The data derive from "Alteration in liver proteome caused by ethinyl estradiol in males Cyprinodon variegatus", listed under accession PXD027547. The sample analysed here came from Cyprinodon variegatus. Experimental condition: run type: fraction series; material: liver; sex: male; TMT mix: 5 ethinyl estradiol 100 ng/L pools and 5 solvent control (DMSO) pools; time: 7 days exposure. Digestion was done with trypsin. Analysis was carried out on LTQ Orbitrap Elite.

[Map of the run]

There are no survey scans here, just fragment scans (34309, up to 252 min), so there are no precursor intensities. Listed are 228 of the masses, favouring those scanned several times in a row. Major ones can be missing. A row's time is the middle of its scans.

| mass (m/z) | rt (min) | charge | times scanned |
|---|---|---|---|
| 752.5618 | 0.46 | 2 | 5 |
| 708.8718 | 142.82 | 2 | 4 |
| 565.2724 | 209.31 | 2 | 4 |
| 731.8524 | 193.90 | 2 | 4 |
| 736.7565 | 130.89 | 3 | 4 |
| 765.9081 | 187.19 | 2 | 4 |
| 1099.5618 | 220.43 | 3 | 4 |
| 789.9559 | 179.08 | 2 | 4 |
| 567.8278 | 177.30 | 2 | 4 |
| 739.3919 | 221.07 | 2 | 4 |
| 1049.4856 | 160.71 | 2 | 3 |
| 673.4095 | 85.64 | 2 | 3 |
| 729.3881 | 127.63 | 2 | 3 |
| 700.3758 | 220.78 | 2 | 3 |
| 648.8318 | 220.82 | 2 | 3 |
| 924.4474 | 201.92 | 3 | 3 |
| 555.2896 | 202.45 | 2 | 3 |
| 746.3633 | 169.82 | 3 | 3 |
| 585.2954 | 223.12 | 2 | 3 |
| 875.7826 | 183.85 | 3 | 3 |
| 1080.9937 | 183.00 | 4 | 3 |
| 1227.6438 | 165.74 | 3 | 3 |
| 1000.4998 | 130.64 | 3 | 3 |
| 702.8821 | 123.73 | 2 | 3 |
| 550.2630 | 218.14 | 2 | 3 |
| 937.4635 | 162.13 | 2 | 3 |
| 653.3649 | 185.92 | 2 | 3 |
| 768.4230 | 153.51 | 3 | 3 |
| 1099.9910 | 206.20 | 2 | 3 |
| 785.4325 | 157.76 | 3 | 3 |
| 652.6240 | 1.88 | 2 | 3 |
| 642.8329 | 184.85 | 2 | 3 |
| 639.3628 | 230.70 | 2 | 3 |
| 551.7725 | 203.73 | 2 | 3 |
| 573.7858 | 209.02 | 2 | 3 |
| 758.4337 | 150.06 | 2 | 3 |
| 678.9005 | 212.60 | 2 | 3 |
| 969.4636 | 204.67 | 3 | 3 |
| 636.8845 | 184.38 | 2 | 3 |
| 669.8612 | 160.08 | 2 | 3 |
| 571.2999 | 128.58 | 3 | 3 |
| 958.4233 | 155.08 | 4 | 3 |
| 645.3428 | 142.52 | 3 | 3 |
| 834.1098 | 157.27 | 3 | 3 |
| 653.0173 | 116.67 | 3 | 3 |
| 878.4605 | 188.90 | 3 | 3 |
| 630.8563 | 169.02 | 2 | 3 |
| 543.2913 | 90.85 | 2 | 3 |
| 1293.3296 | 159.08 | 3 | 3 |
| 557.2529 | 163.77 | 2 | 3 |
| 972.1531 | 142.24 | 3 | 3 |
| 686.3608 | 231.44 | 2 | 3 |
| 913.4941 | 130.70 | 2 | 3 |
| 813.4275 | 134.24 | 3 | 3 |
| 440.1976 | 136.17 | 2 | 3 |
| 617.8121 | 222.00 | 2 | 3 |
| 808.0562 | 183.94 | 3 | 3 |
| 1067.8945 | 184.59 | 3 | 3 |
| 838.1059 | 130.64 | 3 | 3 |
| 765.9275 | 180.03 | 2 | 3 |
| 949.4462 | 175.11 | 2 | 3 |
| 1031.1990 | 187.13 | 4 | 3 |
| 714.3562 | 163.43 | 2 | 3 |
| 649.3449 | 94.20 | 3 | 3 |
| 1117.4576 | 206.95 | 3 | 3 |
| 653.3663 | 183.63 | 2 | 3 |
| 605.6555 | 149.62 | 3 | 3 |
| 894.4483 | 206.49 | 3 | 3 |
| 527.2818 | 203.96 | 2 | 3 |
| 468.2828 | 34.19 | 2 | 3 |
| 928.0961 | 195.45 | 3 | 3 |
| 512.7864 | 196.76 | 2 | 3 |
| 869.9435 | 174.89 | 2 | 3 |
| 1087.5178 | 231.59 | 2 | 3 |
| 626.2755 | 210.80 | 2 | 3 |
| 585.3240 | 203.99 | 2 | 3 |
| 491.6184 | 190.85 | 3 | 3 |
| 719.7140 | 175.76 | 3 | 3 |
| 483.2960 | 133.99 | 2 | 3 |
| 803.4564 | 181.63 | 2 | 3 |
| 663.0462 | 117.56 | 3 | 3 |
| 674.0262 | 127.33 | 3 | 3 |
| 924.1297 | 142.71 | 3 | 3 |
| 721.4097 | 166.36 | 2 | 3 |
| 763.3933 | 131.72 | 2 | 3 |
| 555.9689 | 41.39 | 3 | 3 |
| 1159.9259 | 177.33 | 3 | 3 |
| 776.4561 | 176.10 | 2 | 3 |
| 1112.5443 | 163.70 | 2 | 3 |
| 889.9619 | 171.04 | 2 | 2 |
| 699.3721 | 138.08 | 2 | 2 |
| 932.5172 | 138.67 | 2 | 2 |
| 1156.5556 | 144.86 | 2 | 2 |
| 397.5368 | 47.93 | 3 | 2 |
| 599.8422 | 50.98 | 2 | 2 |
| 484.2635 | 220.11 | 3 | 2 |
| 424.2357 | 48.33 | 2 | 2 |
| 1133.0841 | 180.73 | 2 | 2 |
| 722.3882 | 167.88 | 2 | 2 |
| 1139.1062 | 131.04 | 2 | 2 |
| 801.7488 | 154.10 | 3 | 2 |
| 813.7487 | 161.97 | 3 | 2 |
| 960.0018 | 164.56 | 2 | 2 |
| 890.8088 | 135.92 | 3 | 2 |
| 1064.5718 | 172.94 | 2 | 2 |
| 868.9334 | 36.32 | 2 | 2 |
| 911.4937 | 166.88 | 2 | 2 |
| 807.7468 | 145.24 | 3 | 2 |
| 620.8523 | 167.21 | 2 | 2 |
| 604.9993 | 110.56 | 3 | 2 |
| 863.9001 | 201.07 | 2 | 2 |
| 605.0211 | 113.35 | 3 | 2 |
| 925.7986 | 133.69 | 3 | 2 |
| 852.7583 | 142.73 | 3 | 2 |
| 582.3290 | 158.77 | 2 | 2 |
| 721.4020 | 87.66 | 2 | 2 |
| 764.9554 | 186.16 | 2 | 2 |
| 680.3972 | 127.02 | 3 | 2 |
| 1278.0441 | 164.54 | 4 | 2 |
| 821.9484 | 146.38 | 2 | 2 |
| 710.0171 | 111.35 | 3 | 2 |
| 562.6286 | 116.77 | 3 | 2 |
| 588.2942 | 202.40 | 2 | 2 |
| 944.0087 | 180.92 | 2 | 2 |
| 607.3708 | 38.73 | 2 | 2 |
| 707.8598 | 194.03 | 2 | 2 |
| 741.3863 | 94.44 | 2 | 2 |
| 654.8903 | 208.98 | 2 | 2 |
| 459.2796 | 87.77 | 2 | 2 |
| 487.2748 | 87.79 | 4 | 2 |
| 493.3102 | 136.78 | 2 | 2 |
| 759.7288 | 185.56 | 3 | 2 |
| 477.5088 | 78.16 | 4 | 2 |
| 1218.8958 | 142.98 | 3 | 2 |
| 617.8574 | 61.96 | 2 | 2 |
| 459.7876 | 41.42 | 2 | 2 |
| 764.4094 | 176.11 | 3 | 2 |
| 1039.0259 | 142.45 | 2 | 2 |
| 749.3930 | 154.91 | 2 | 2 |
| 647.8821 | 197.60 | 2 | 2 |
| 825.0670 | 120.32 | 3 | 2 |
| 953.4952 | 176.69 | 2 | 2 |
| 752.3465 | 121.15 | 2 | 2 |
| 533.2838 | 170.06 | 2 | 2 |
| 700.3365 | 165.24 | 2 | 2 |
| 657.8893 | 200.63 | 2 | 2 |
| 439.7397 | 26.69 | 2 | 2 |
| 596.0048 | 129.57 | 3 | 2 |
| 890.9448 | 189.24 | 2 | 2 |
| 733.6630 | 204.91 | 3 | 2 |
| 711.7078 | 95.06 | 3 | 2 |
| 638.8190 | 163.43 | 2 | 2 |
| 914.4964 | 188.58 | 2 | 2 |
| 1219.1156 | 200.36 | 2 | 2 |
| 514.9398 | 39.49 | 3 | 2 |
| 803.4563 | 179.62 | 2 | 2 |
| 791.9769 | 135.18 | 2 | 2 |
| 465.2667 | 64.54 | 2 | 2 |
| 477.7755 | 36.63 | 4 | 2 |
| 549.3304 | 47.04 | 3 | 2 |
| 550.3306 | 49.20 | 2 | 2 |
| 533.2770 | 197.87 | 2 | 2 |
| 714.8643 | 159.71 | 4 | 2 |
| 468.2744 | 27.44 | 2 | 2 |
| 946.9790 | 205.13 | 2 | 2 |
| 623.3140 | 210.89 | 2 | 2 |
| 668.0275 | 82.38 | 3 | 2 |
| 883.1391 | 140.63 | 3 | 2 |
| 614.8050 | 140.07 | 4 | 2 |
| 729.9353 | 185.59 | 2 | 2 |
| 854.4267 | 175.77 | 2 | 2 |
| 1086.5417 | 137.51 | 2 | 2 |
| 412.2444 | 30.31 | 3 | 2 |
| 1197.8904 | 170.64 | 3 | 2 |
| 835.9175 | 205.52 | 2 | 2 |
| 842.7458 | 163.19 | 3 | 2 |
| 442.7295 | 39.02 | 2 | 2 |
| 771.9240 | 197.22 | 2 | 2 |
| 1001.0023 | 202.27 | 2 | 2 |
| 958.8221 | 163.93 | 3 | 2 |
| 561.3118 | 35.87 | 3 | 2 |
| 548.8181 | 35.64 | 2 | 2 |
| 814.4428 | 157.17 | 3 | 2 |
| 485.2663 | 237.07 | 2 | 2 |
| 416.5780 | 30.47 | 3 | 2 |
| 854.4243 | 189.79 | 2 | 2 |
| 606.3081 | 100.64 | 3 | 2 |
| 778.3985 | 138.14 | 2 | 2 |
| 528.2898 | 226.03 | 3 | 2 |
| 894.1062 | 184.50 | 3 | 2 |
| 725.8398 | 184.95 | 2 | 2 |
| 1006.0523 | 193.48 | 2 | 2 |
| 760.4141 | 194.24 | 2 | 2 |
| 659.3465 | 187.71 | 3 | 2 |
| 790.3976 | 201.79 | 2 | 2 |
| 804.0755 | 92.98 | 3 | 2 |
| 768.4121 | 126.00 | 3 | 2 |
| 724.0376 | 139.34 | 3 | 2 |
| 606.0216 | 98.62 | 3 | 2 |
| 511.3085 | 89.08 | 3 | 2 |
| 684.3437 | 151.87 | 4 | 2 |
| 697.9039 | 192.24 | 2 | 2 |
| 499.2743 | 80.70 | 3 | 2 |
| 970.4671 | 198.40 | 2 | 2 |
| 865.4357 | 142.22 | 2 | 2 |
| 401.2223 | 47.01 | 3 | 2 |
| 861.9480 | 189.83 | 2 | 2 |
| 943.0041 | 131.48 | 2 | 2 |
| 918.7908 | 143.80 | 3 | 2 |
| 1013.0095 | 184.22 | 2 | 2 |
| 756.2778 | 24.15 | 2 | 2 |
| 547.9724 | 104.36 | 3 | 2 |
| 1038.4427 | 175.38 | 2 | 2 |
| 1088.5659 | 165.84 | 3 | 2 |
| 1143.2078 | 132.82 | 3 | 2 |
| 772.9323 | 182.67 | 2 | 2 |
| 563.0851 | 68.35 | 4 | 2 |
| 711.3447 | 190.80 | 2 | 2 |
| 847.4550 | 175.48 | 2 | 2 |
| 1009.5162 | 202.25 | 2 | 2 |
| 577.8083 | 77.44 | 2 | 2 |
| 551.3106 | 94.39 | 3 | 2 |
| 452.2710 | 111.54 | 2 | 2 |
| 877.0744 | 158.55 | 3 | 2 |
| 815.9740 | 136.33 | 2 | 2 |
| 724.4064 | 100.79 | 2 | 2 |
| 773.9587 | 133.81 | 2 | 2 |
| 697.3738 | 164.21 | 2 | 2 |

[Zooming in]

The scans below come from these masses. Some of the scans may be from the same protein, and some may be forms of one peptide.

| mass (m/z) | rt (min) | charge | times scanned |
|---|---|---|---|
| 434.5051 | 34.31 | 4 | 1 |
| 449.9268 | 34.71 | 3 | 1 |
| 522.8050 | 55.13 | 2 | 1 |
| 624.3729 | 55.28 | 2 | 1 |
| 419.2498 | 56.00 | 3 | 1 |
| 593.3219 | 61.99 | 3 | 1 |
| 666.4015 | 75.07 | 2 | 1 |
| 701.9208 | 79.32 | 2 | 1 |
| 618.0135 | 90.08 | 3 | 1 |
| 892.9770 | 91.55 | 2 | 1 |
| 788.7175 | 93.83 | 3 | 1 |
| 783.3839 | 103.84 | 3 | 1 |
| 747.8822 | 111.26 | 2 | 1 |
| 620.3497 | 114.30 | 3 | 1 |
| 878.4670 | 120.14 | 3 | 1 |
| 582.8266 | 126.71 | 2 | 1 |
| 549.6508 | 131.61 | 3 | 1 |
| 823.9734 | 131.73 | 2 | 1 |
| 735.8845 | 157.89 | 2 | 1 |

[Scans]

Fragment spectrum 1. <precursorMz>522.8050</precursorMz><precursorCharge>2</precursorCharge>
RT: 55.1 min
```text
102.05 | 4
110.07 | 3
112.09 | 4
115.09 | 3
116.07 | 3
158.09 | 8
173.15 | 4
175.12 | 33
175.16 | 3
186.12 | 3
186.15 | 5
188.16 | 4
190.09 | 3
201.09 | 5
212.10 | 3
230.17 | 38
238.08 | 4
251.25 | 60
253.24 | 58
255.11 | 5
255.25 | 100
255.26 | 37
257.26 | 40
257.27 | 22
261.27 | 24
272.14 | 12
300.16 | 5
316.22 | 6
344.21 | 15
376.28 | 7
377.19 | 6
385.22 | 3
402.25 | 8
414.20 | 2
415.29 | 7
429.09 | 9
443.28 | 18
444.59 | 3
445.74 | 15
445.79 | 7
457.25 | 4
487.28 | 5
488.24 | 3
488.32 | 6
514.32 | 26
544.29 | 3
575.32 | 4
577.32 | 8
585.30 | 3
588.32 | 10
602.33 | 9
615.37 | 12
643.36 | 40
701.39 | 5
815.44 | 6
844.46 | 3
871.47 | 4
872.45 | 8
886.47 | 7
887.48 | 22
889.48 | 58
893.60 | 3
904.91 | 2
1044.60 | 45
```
Marked peaks: y1 (175.12), y3 (402.25), y5 (602.33), y6 (701.39), b1 (344.21), b2 (443.28), b3 (514.32), b4 (643.36), y1-NH3 (158.09), y2-NH3 (272.14), y3-NH3 (385.22), y5-NH3 (585.30), a1 (316.22), a2 (415.29), a4 (615.37), precursor (1044.60), VAE internal (300.16), imm(E) (102.05), imm(R-NH3) (112.09), tag ion (230.17)
Call: [+229.1629]-NVAEINR
Estimated probability: 95%
Protein: (S)-2-hydroxy-acid oxidase (A0A3Q2FQI3)

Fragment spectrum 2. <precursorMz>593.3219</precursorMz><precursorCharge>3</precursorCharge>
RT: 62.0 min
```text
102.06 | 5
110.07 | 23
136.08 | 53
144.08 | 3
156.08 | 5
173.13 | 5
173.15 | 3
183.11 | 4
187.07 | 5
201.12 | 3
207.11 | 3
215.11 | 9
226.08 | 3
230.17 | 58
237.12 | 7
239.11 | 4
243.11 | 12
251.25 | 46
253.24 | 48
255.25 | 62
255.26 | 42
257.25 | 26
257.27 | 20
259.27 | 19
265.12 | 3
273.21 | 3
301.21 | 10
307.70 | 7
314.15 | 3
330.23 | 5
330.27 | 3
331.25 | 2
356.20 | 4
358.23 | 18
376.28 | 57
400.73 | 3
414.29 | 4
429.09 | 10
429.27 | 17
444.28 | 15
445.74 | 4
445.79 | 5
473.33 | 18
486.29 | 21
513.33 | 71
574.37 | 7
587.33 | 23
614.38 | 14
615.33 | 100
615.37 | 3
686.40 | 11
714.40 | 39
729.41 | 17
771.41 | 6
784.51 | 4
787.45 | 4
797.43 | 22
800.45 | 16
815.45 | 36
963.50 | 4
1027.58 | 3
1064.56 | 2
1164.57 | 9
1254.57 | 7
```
Marked peaks: y1 (376.28), y2 (513.33), y3 (614.38), y3^2+ (307.70), y4 (729.41), y5 (800.45), y5^2+ (400.73), y6 (963.50), y7 (1064.56), b1 (358.23), b2 (429.27), b3 (486.29), b4 (615.33), b5 (714.40), b6 (815.45), b9 (1164.57), y4-H2O^2+ (356.20), b6-H2O (797.43), a1 (330.23), a4 (587.33), a5 (686.40), a6 (787.45), VT-CO internal (173.13), VT-H2O internal (183.11), GE internal (187.07), VT internal (201.12), TY-CO internal (237.12), TH internal (239.11), TY internal (265.12), imm(E) (102.06), imm(H) (110.07), imm(Y) (136.08), tag ion (230.17)
Call: [+229.1629]-QAGEVTYADTHK[+229.1629]
Estimated probability: 99%
Protein: Serine and arginine rich splicing factor 4 (A0A3Q2DQ99)

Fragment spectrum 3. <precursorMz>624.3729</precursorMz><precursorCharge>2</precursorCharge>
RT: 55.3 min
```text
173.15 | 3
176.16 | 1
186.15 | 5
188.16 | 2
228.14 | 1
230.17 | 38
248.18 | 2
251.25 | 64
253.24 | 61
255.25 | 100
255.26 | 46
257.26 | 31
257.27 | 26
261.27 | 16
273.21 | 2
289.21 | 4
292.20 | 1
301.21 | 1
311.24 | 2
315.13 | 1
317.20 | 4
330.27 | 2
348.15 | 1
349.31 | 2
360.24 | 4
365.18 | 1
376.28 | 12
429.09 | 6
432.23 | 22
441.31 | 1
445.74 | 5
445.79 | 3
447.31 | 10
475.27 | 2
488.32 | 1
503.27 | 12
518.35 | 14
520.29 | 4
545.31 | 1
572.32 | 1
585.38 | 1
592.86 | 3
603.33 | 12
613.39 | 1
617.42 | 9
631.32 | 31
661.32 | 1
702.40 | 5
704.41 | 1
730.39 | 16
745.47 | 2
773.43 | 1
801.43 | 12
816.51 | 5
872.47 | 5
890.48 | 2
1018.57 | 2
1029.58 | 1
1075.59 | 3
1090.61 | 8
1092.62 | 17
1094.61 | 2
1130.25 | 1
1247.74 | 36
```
Marked peaks: y1 (376.28), y2 (447.31), y3 (518.35), y4 (617.42), y5 (745.47), y6 (816.51), b1 (317.20), b2 (432.23), b3 (503.27), b4 (631.32), b5 (730.39), b6 (801.43), b7 (872.47), a1 (289.21), a3 (475.27), a4 (603.33), a5 (702.40), a6 (773.43), precursor (1247.74), DAQ internal (315.13), tag ion (230.17)
Call: [+229.1629]-SDAQVAAK[+229.1629]
Estimated probability: 99%
Protein: Formimidoyltransferase-cyclodeaminase (A0A3Q2GP33)

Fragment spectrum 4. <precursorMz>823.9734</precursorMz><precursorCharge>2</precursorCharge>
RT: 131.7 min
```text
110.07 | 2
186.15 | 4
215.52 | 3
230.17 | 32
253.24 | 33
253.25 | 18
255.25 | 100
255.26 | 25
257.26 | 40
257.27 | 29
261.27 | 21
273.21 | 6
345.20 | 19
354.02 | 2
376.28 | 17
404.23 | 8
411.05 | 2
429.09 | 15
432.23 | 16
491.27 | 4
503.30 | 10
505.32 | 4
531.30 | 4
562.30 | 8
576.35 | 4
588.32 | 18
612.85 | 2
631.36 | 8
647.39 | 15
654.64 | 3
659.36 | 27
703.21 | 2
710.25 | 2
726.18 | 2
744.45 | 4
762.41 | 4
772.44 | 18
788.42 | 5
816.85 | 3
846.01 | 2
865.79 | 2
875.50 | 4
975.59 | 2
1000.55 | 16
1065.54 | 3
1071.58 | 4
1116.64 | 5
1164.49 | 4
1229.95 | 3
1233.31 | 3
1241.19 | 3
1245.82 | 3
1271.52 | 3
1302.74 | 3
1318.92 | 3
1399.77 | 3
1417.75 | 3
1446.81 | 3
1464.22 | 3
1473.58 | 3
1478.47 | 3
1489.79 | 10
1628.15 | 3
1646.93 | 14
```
Marked peaks: y1 (376.28), y2 (505.32), y3 (576.35), y4 (647.39), y5 (762.41), y6 (875.50), y9 (1116.64), y11 (1302.74), b1 (345.20), b2 (432.23), b3 (531.30), b4 (588.32), b5 (659.36), b6 (772.44), b8 (1000.55), b9 (1071.58), a2 (404.23), a3 (503.30), a5 (631.36), a6 (744.45), precursor (1646.93), tag ion (230.17)
Call: [+229.1629]-DSVGAILDAAEK[+229.1629]
Estimated probability: 99%
Protein: Formimidoyltransferase-cyclodeaminase (A0A3Q2GP33)

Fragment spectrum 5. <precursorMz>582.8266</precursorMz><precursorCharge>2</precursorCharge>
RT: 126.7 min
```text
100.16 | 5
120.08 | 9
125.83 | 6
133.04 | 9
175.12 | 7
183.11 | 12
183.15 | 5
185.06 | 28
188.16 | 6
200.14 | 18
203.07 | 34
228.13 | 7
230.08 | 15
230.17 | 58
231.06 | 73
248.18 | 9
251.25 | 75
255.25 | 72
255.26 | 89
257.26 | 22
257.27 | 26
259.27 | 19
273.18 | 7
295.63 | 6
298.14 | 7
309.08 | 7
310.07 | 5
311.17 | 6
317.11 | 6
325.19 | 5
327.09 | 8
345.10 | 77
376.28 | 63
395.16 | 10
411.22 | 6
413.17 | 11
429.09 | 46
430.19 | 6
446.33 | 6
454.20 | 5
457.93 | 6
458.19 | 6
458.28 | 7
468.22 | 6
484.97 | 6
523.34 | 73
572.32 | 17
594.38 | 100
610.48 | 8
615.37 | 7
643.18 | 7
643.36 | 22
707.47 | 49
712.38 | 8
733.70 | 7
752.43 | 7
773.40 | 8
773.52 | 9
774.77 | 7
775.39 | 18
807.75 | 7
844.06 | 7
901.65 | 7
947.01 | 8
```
Marked peaks: y1 (376.28), y2 (523.34), y3 (594.38), y4 (707.47), b2 (231.06), b3 (345.10), b4 (458.19), b3-H2O (327.09), a2 (203.07), a3 (317.11), a4 (430.19), imm(F) (120.08), tag ion (230.17)
Call: DDNLLAFK[+229.1629]
Estimated probability: 99%
Protein: (S)-2-hydroxy-acid oxidase (A0A3Q2FQI3)

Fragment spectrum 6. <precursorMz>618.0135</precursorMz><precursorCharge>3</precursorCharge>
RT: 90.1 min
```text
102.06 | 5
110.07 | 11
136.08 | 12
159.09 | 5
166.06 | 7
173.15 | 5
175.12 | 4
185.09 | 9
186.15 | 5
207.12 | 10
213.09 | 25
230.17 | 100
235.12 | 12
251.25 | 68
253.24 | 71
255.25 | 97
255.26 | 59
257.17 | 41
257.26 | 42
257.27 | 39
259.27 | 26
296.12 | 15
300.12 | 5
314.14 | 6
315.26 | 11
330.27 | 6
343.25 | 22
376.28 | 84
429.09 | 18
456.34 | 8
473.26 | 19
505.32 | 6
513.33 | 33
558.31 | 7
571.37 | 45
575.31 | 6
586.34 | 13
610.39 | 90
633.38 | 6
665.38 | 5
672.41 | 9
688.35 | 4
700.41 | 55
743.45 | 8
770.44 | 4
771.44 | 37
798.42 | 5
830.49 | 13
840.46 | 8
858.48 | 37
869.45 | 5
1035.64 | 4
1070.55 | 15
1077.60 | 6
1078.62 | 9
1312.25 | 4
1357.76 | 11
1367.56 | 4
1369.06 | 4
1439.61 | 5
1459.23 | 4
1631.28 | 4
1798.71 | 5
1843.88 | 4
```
Marked peaks: y1 (376.28), y2 (513.33), y2^2+ (257.17), y3 (610.39), b1 (343.25), b2 (456.34), b3 (571.37), b4 (700.41), b5 (771.44), b6 (858.48), b8 (1070.55), b6-H2O (840.46), a1 (315.26), a4 (672.41), a5 (743.45), a6 (830.49), PDT-H2O internal (296.12), SPD internal (300.12), PDT internal (314.14), imm(E) (102.06), imm(H) (110.07), tag ion (230.17)
Call: [+229.1629]-LLDEASPDTAPHK[+229.1629]
Estimated probability: 99%
Protein: Ferrochelatase (A0A3Q2D524)
Likely co-fragmented peptide: [+229.1629]-QDLPDAMK[+229.1629]PHEIQEK[+229.1629] (4+, m/z 617.35): b2 (473.26), y2 (505.32), b3 (586.34), y3 (633.38), b5 (798.42), b6 (869.45), b8 (1357.76)

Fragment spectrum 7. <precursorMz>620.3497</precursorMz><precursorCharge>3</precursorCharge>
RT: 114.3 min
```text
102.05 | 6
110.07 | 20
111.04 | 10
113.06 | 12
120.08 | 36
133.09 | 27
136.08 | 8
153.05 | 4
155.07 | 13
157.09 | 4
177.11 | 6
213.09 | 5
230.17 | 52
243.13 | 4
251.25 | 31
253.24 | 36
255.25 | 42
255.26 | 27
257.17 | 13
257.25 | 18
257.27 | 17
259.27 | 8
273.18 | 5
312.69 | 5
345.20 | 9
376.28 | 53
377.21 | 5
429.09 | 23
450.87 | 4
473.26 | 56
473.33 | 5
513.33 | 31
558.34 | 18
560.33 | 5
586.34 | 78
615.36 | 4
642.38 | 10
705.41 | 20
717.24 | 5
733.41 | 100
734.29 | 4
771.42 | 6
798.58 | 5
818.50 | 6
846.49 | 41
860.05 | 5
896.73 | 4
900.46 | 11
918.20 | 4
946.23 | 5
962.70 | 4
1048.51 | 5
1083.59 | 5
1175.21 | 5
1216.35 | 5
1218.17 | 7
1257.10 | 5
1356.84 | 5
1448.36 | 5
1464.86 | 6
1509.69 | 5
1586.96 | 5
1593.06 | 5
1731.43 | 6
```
Marked peaks: y1 (376.28), y2 (513.33), y2^2+ (257.17), y3 (642.38), y4 (771.42), y5 (900.46), b1 (345.20), b2 (473.26), b3 (586.34), b4 (733.41), b5 (846.49), y3-H2O^2+ (312.69), y4-H2O^2+ (377.21), a3 (558.34), a4 (705.41), a5 (818.50), IE internal (243.13), imm(E) (102.05), imm(H) (110.07), imm(F) (120.08), tag ion (230.17)
Call: [+229.1629]-DQLFIIEEEHK[+229.1629]
Estimated probability: 99%
Protein: Formimidoyltransferase-cyclodeaminase (A0A3Q2GP33)

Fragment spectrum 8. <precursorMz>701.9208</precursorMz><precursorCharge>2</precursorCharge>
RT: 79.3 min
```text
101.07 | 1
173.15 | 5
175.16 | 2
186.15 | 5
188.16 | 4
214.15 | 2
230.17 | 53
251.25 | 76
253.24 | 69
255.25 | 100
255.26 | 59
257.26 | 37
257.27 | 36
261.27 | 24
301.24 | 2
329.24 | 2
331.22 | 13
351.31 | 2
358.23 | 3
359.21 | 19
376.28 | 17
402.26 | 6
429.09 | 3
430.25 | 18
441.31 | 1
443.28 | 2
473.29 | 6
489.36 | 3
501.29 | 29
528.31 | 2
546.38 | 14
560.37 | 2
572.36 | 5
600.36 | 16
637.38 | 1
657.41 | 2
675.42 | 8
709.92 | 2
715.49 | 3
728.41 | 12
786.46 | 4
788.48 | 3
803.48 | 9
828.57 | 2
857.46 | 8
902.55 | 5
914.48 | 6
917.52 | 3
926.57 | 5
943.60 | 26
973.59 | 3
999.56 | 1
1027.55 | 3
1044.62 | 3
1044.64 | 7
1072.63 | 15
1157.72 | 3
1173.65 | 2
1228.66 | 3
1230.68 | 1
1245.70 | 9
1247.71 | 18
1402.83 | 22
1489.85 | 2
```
Marked peaks: y1 (376.28), y2 (489.36), y3 (546.38), y4 (675.42), y5 (803.48), y6 (902.55), y7 (973.59), y8 (1044.62), b1 (359.21), b2 (430.25), b3 (501.29), b4 (600.36), b5 (728.41), b6 (857.46), b7 (914.48), b8 (1027.55), y4-H2O (657.41), y5-NH3 (786.46), a1 (331.22), a2 (402.26), a3 (473.29), a4 (572.36), a8 (999.56), precursor (1402.83), imm(Q) (101.07), tag ion (230.17)
Call: [+229.1629]-EAAVQEGLK[+229.1629]
Estimated probability: 99%
Protein: Formimidoyltransferase-cyclodeaminase (A0A3Q2GP33)

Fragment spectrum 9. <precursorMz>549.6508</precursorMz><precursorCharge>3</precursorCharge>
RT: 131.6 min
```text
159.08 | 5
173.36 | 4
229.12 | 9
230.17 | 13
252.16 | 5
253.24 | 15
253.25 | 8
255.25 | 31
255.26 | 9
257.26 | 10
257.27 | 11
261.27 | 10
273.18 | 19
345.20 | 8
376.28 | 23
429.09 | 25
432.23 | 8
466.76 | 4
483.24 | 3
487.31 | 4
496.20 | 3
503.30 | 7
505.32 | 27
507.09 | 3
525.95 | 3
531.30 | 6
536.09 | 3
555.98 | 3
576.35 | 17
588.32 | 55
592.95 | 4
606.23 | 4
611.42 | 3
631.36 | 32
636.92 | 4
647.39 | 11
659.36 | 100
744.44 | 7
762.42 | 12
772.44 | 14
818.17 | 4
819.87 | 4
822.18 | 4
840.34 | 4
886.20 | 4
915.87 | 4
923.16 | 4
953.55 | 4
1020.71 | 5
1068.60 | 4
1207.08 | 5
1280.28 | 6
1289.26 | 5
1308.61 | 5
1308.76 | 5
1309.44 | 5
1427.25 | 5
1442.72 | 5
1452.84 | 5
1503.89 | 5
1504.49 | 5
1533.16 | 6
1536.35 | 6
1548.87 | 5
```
Same neutral mass as scan 4, in a different charge state and at about the same time. Recurring here: scan 4's b4, b5, b6, y1, y2, y3, y4 and y5.
Marked peaks: y1 (376.28), y2 (505.32), y3 (576.35), y4 (647.39), y5 (762.42), b1 (345.20), b2 (432.23), b3 (531.30), b4 (588.32), b5 (659.36), b6 (772.44), y2-H2O (487.31), a3 (503.30), a5 (631.36), a6 (744.44), LD internal (229.12), tag ion (230.17)
Call: [+229.1629]-DSVGAILDAAEK[+229.1629]
Estimated probability: 99%
Protein: Formimidoyltransferase-cyclodeaminase (A0A3Q2GP33)

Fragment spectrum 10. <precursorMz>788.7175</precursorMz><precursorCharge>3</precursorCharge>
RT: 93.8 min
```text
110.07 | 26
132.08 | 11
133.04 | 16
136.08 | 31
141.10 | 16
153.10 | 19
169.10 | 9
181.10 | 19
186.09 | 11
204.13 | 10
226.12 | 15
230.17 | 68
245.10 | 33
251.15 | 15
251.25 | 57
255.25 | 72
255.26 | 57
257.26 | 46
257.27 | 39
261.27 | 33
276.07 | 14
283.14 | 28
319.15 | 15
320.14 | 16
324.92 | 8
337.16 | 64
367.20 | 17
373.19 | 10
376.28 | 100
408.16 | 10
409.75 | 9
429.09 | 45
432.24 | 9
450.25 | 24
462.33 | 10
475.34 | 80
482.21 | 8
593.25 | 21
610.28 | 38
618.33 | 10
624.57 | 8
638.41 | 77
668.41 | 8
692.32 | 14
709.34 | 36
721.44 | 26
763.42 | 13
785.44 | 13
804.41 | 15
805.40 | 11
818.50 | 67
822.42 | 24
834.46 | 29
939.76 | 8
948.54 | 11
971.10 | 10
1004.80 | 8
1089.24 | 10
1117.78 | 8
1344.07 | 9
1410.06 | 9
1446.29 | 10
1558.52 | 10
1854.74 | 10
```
Marked peaks: y1 (376.28), y2 (475.34), y3 (638.41), y4 (785.44), b3 (337.16), b4 (450.25), b5 (610.28), b6 (709.34), b7 (822.42), y4-CH4SO (721.44), y5-CH4SO (818.50), b3-H2O (319.15), b3-NH3 (320.14), b4-H2O (432.24), b5-NH3 (593.25), b6-NH3 (692.32), b7-H2O (804.41), b7-NH3 (805.40), LC[+57.0215]V internal (373.19), PM[+15.9949]Y internal (408.16), imm(H) (110.07), imm(C(cam)) (133.04), imm(Y) (136.08), tag ion (230.17)
Call: QAHLC[+57.0215]VLAANC[+57.0215]DEPM[+15.9949]YVK[+229.1629]
Estimated probability: 95%
Protein: 40S ribosomal protein S12 (A0A3Q2D9Z4)

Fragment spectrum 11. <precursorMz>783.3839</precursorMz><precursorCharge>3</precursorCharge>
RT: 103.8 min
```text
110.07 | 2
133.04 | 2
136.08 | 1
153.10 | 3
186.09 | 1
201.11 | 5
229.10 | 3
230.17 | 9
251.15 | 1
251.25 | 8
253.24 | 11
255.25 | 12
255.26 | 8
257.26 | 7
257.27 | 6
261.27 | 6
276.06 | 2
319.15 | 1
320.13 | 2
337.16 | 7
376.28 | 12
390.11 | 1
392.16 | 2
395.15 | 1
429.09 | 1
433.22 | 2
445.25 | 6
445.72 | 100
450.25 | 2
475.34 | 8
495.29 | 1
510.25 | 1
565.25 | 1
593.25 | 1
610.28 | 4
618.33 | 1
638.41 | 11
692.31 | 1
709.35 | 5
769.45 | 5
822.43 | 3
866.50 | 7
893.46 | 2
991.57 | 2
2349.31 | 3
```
Against scan 10, this peptide measures about 16.00 Da lighter. Recurring here: that scan's b3, b4, b5, b6, b7, y1, y2 and y3. Moved by the same mass: that scan's y4 to 769.45.
Marked peaks: y1 (376.28), y2 (475.34), y3 (638.41), y4 (769.45), y5 (866.50), b3 (337.16), b4 (450.25), b5 (610.28), b6 (709.35), b7 (822.43), b8 (893.46), b3-H2O (319.15), b3-NH3 (320.13), b4-NH3 (433.22), b5-NH3 (593.25), b6-NH3 (692.31), NC[+57.0215]D internal (390.11), PMY internal (392.16), HLC[+57.0215]V internal (510.25), imm(H) (110.07), imm(C(cam)) (133.04), imm(Y) (136.08), tag ion (230.17)
Call: QAHLC[+57.0215]VLAANC[+57.0215]DEPMYVK[+229.1629]
Estimated probability: 99%
Protein: 40S ribosomal protein S12 (A0A3Q2D9Z4)

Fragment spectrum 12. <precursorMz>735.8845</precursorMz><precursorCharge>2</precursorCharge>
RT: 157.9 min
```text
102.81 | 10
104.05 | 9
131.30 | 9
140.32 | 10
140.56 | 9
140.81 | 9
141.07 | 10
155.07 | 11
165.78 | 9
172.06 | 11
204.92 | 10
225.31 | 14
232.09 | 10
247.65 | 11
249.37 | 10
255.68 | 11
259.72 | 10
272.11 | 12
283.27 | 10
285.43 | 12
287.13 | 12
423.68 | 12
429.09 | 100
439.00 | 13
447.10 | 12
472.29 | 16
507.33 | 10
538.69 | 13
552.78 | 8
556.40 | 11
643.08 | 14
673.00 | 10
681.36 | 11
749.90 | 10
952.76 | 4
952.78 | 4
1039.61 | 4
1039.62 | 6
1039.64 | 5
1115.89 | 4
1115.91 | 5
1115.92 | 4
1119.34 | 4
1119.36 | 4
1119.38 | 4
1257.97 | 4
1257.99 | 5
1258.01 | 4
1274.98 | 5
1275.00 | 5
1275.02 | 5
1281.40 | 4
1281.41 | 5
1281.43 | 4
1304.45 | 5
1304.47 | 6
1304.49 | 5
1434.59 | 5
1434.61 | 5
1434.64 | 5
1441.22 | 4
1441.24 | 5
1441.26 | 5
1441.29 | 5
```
Marked peaks: -
Call: not identified

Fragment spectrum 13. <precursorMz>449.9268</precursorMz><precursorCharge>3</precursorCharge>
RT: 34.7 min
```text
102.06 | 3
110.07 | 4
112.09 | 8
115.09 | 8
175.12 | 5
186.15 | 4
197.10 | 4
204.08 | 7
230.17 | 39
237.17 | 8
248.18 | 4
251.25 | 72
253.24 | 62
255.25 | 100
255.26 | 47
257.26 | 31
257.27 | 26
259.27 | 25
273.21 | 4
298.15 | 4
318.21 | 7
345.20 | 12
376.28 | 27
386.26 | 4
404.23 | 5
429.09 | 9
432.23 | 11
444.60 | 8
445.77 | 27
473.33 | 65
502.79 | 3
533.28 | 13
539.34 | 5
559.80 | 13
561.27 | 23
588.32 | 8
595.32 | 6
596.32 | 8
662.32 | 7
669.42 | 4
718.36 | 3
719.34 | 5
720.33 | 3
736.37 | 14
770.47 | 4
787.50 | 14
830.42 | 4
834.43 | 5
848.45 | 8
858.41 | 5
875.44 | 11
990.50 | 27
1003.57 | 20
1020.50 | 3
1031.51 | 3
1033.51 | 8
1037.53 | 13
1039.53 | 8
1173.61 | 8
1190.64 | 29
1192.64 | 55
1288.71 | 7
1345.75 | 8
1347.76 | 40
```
Marked peaks: y1 (376.28), y2 (473.33), y2^2+ (237.17), y5 (787.50), y7 (1003.57), b1 (345.20), b2 (432.23), b3 (561.27), b4 (662.32), b5 (719.34), b6 (875.44), y4-NH3 (669.42), y5-NH3 (770.47), b6-NH3 (858.41), a2 (404.23), a3 (533.28), precursor (1347.76), imm(E) (102.06), imm(R-NH3) (112.09), tag ion (230.17)
Call: [+229.1629]-DSETGRPK[+229.1629]
Estimated probability: 99%
Protein: peptidylprolyl isomerase (A0A3Q2CRC5)

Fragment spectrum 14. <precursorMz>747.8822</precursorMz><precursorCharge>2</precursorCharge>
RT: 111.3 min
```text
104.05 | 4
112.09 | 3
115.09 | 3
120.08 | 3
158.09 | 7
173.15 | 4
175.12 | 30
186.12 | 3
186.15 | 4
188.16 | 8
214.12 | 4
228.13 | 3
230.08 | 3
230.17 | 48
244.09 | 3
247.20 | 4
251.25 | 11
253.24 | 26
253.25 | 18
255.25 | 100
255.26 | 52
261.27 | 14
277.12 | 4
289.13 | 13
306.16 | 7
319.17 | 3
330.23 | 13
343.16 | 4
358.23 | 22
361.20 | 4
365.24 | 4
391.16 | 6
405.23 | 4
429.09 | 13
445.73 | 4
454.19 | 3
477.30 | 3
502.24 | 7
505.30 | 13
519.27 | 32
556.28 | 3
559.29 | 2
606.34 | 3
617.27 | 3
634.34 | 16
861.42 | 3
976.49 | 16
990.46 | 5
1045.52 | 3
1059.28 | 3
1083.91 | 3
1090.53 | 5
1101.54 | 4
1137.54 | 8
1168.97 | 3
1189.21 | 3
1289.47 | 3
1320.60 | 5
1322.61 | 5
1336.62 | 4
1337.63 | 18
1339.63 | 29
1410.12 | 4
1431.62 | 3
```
Marked peaks: y1 (175.12), y2 (306.16), y3 (405.23), y4 (519.27), y7 (861.42), y8 (990.46), y9 (1137.54), b1 (358.23), b2 (505.30), b3 (634.34), b6 (976.49), b7 (1090.53), y1-NH3 (158.09), y2-NH3 (289.13), y4-NH3 (502.24), y5-NH3 (617.27), a1 (330.23), a2 (477.30), a3 (606.34), NLD internal (343.16), FEN internal (391.16), imm(M) (104.05), imm(R-NH3) (112.09), imm(F) (120.08), tag ion (230.17)
Call: [+229.1629]-QFENLDNVMR
Estimated probability: 99%
Protein: Formimidoyltransferase-cyclodeaminase (A0A3Q2GP33)

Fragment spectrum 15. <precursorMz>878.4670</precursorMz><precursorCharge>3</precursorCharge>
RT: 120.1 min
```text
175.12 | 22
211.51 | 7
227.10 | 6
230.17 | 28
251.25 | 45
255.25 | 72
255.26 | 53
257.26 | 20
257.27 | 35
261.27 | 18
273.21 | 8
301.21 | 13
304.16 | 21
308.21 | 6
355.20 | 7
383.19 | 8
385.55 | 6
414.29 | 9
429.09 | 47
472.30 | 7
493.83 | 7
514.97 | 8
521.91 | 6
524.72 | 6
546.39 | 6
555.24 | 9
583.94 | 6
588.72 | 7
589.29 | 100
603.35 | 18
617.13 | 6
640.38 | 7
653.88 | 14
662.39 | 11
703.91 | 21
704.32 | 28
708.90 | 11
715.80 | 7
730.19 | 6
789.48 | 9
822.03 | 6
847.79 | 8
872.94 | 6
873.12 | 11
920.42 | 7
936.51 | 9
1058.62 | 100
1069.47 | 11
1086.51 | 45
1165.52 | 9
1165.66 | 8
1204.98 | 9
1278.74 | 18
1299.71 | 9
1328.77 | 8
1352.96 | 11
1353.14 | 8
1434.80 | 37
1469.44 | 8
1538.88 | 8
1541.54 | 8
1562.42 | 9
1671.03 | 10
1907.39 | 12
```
Marked peaks: y1 (175.12), y2 (304.16), y5 (589.29), y6 (704.32), y10 (1086.51), b1 (301.21), b2 (414.29), b5^2+ (472.30), b6 (1058.62), b7^2+ (603.35), b8^2+ (653.88), b9 (1434.80), b9-H2O^2+ (708.90), a1 (273.21), PE internal (227.10), PEGV internal (383.19), PEGVN[+0.9840]G internal (555.24), tag ion (230.17)
Call: [+229.1629]-AIGK[+229.1629]DDFTQIPEGVN[+0.9840]GVEER
Estimated probability: 90%
Protein: Dihydropyrimidinase like 3 (A0A3Q2FHQ8)

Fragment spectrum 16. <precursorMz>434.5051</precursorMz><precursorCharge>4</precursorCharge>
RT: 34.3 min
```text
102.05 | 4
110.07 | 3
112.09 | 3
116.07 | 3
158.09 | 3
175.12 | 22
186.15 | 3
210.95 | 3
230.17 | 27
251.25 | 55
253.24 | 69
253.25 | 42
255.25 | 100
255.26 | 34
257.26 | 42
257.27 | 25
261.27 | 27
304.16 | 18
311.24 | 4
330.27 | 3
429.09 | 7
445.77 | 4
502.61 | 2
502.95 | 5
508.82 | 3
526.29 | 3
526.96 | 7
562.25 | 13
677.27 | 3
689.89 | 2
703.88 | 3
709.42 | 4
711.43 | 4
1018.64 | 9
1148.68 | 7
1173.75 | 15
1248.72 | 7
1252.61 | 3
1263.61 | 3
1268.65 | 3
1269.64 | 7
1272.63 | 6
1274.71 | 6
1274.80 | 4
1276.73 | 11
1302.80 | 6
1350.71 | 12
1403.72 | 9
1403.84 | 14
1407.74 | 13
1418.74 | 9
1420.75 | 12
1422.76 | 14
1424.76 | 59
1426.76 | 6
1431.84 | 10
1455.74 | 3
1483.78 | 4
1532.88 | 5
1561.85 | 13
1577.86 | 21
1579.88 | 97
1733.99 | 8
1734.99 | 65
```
Marked peaks: y1 (175.12), y2 (304.16), y4 (562.25), y5 (677.27), b4 (1173.75), b5 (1302.80), b6 (1431.84), y1-NH3 (158.09), a5 (1274.80), a6 (1403.84), precursor (1734.99), imm(E) (102.05), imm(R-NH3) (112.09), tag ion (230.17)
Call: [+229.1629]-NK[+229.1629]K[+229.1629]DEEER
Estimated probability: 90%
Protein: Serine and arginine rich splicing factor 4 (A0A3Q2DQ99)

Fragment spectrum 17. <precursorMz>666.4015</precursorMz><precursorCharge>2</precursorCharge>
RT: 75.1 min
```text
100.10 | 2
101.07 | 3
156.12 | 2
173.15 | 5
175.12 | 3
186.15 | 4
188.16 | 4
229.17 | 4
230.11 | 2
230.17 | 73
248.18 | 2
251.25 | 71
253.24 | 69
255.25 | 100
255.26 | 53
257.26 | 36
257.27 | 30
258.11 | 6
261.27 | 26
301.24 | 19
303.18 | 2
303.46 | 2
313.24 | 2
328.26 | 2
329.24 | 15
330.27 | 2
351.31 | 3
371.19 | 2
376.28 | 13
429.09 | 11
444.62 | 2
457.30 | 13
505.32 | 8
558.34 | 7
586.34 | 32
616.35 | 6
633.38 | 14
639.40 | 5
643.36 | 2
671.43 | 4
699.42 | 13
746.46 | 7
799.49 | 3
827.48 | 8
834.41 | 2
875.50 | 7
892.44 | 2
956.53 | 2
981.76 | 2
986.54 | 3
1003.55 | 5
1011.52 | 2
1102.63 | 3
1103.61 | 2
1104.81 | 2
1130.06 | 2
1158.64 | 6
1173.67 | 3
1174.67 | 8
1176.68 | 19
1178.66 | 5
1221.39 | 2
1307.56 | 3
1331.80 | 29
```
Marked peaks: y1 (376.28), y2 (505.32), y3 (633.38), y4 (746.46), y5 (875.50), b1 (329.24), b2 (457.30), b3 (586.34), b4 (699.42), b5 (827.48), b6 (956.53), y3-NH3 (616.35), y6-NH3 (986.54), a1 (301.24), a3 (558.34), a4 (671.43), a5 (799.49), precursor (1331.80), QEI internal (371.19), imm(Q) (101.07), tag ion (230.17)
Call: [+229.1629]-VQEIQEK[+229.1629]
Estimated probability: 50%
Next best: [+229.1629]-VQELQEK[+229.1629] (50%)
The I/L forms fit the peaks equally well.
Protein: GRIP and coiled-coil domain containing 2 (GCC2, A0A3Q2FYP9)

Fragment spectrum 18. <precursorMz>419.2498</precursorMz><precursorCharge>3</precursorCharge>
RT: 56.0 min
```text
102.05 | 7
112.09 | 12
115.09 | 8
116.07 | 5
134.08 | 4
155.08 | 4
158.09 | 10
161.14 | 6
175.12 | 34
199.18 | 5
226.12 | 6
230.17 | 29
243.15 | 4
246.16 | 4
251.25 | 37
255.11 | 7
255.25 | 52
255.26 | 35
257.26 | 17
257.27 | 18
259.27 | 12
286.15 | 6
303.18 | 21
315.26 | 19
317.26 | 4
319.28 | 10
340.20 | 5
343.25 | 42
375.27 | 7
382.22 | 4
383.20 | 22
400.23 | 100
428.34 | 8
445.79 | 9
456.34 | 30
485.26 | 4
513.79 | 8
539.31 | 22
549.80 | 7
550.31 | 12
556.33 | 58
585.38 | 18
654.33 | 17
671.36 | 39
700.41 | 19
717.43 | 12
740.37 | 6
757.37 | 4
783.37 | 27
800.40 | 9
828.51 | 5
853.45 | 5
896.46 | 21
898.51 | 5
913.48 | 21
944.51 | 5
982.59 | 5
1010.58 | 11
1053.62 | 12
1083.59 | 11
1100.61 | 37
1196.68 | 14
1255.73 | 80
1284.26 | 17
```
Marked peaks: y1 (175.12), y2 (246.16), y3 (303.18), y4 (400.23), y5 (556.33), y6 (671.36), y7 (800.40), y8 (913.48), b1 (343.25), b2 (456.34), b3 (585.38), b4 (700.41), b7 (1010.58), y1-NH3 (158.09), y3-NH3 (286.15), y4-H2O (382.22), y4-NH3 (383.20), y5-NH3 (539.31), y6-NH3 (654.33), y7-NH3 (783.37), y8-NH3 (896.46), a1 (315.26), a2 (428.34), a7 (982.59), precursor (1255.73), PG internal (155.08), PGA internal (226.12), imm(E) (102.05), imm(R-NH3) (112.09), tag ion (230.17)
Call: [+229.1629]-LIEDRPGAR
Estimated probability: 99%
Protein: Serine and arginine rich splicing factor 4 (A0A3Q2DQ99)

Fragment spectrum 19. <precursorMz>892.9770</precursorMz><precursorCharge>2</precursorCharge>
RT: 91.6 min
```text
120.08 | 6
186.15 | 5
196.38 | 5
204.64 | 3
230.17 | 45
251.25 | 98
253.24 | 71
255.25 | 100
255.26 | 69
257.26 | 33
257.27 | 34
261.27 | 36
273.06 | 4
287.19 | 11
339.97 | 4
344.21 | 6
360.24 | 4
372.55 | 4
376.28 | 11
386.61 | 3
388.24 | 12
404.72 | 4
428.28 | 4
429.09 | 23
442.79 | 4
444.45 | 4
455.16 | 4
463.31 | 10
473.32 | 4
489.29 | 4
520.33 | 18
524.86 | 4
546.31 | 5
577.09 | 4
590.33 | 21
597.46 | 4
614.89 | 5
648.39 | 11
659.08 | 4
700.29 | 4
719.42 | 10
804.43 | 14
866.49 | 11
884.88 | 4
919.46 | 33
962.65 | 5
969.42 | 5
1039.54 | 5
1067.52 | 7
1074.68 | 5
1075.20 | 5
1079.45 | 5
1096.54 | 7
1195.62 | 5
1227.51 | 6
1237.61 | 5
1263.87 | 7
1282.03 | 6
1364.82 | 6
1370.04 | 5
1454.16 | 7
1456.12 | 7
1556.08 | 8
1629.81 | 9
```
Marked peaks: y1 (376.28), y2 (463.31), y3 (520.33), y4 (648.39), y5 (719.42), y6 (866.49), y8 (1096.54), y9 (1195.62), b1 (287.19), b2 (388.24), b3 (489.29), b4 (590.33), b6 (804.43), b7 (919.46), a2 (360.24), imm(F) (120.08), tag ion (230.17)
Call: [+229.1629]-GTTTVDDFAQGSK[+229.1629]
Estimated probability: 99%
Protein: Dihydropyrimidinase like 3 (A0A3Q2FHQ8)

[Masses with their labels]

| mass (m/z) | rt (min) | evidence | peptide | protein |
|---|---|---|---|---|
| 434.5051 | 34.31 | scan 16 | [+229.1629]-NK[+229.1629]K[+229.1629]DEEER | Serine and arginine rich splicing factor 4 (A0A3Q2DQ99) |
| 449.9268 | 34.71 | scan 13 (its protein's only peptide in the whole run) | [+229.1629]-DSETGRPK[+229.1629] | peptidylprolyl isomerase (A0A3Q2CRC5) (rests on one peptide) |
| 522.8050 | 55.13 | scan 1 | [+229.1629]-NVAEINR | (S)-2-hydroxy-acid oxidase (A0A3Q2FQI3) |
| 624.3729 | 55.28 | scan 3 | [+229.1629]-SDAQVAAK[+229.1629] | Formimidoyltransferase-cyclodeaminase (A0A3Q2GP33) |
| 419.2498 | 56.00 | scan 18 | [+229.1629]-LIEDRPGAR | Serine and arginine rich splicing factor 4 (A0A3Q2DQ99) |
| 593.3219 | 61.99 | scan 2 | [+229.1629]-QAGEVTYADTHK[+229.1629] | Serine and arginine rich splicing factor 4 (A0A3Q2DQ99) |
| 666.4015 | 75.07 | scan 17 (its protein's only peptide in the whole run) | [+229.1629]-VQEIQEK[+229.1629] (I or L uncertain) | GCC2 (rests on one peptide) |
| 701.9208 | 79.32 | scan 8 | [+229.1629]-EAAVQEGLK[+229.1629] | Formimidoyltransferase-cyclodeaminase (A0A3Q2GP33) |
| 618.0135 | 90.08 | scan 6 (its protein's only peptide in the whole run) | [+229.1629]-LLDEASPDTAPHK[+229.1629] | Ferrochelatase (A0A3Q2D524) (rests on one peptide) |
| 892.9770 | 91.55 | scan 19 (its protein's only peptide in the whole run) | [+229.1629]-GTTTVDDFAQGSK[+229.1629] | Dihydropyrimidinase like 3 (A0A3Q2FHQ8) (rests on one peptide) |
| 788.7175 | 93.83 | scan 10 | QAHLC[+57.0215]VLAANC[+57.0215]DEPM[+15.9949]YVK[+229.1629] | 40S ribosomal protein S12 (A0A3Q2D9Z4) |
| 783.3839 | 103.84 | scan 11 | QAHLC[+57.0215]VLAANC[+57.0215]DEPMYVK[+229.1629] | 40S ribosomal protein S12 (A0A3Q2D9Z4) |
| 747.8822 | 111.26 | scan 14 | [+229.1629]-QFENLDNVMR | Formimidoyltransferase-cyclodeaminase (A0A3Q2GP33) |
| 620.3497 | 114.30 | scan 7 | [+229.1629]-DQLFIIEEEHK[+229.1629] | Formimidoyltransferase-cyclodeaminase (A0A3Q2GP33) |
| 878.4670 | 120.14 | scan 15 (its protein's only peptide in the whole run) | [+229.1629]-AIGK[+229.1629]DDFTQIPEGVN[+0.9840]GVEER | Dihydropyrimidinase like 3 (A0A3Q2FHQ8) (rests on one peptide) |
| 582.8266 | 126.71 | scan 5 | DDNLLAFK[+229.1629] | (S)-2-hydroxy-acid oxidase (A0A3Q2FQI3) |
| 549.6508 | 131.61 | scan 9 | [+229.1629]-DSVGAILDAAEK[+229.1629] | Formimidoyltransferase-cyclodeaminase (A0A3Q2GP33) |
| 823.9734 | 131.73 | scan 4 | [+229.1629]-DSVGAILDAAEK[+229.1629] | Formimidoyltransferase-cyclodeaminase (A0A3Q2GP33) |
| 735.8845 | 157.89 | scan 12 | unlabelled | - |

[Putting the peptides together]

- Scans 1 and 5: 2 peptides of (S)-2-hydroxy-acid oxidase (A0A3Q2FQI3). These scans cover residues 50-57 and 356-362 of its 370 residues.
- Scans 2, 16 and 18: 3 peptides of Serine and arginine rich splicing factor 4 (A0A3Q2DQ99). These scans cover residues 35-46, 81-89 and 128-135 of its 292 residues.
- Scans 3, 4, 7, 8, 9 and 14: 5 peptides of Formimidoyltransferase-cyclodeaminase (A0A3Q2GP33). These scans cover residues 289-299, 382-391, 436-444, 477-484 and 526-537 of its 539 residues.
- Scans 15 and 19: 2 peptides of Dihydropyrimidinase like 3 (A0A3Q2FHQ8). These scans cover residues 82-94 and 342-361 of its 569 residues.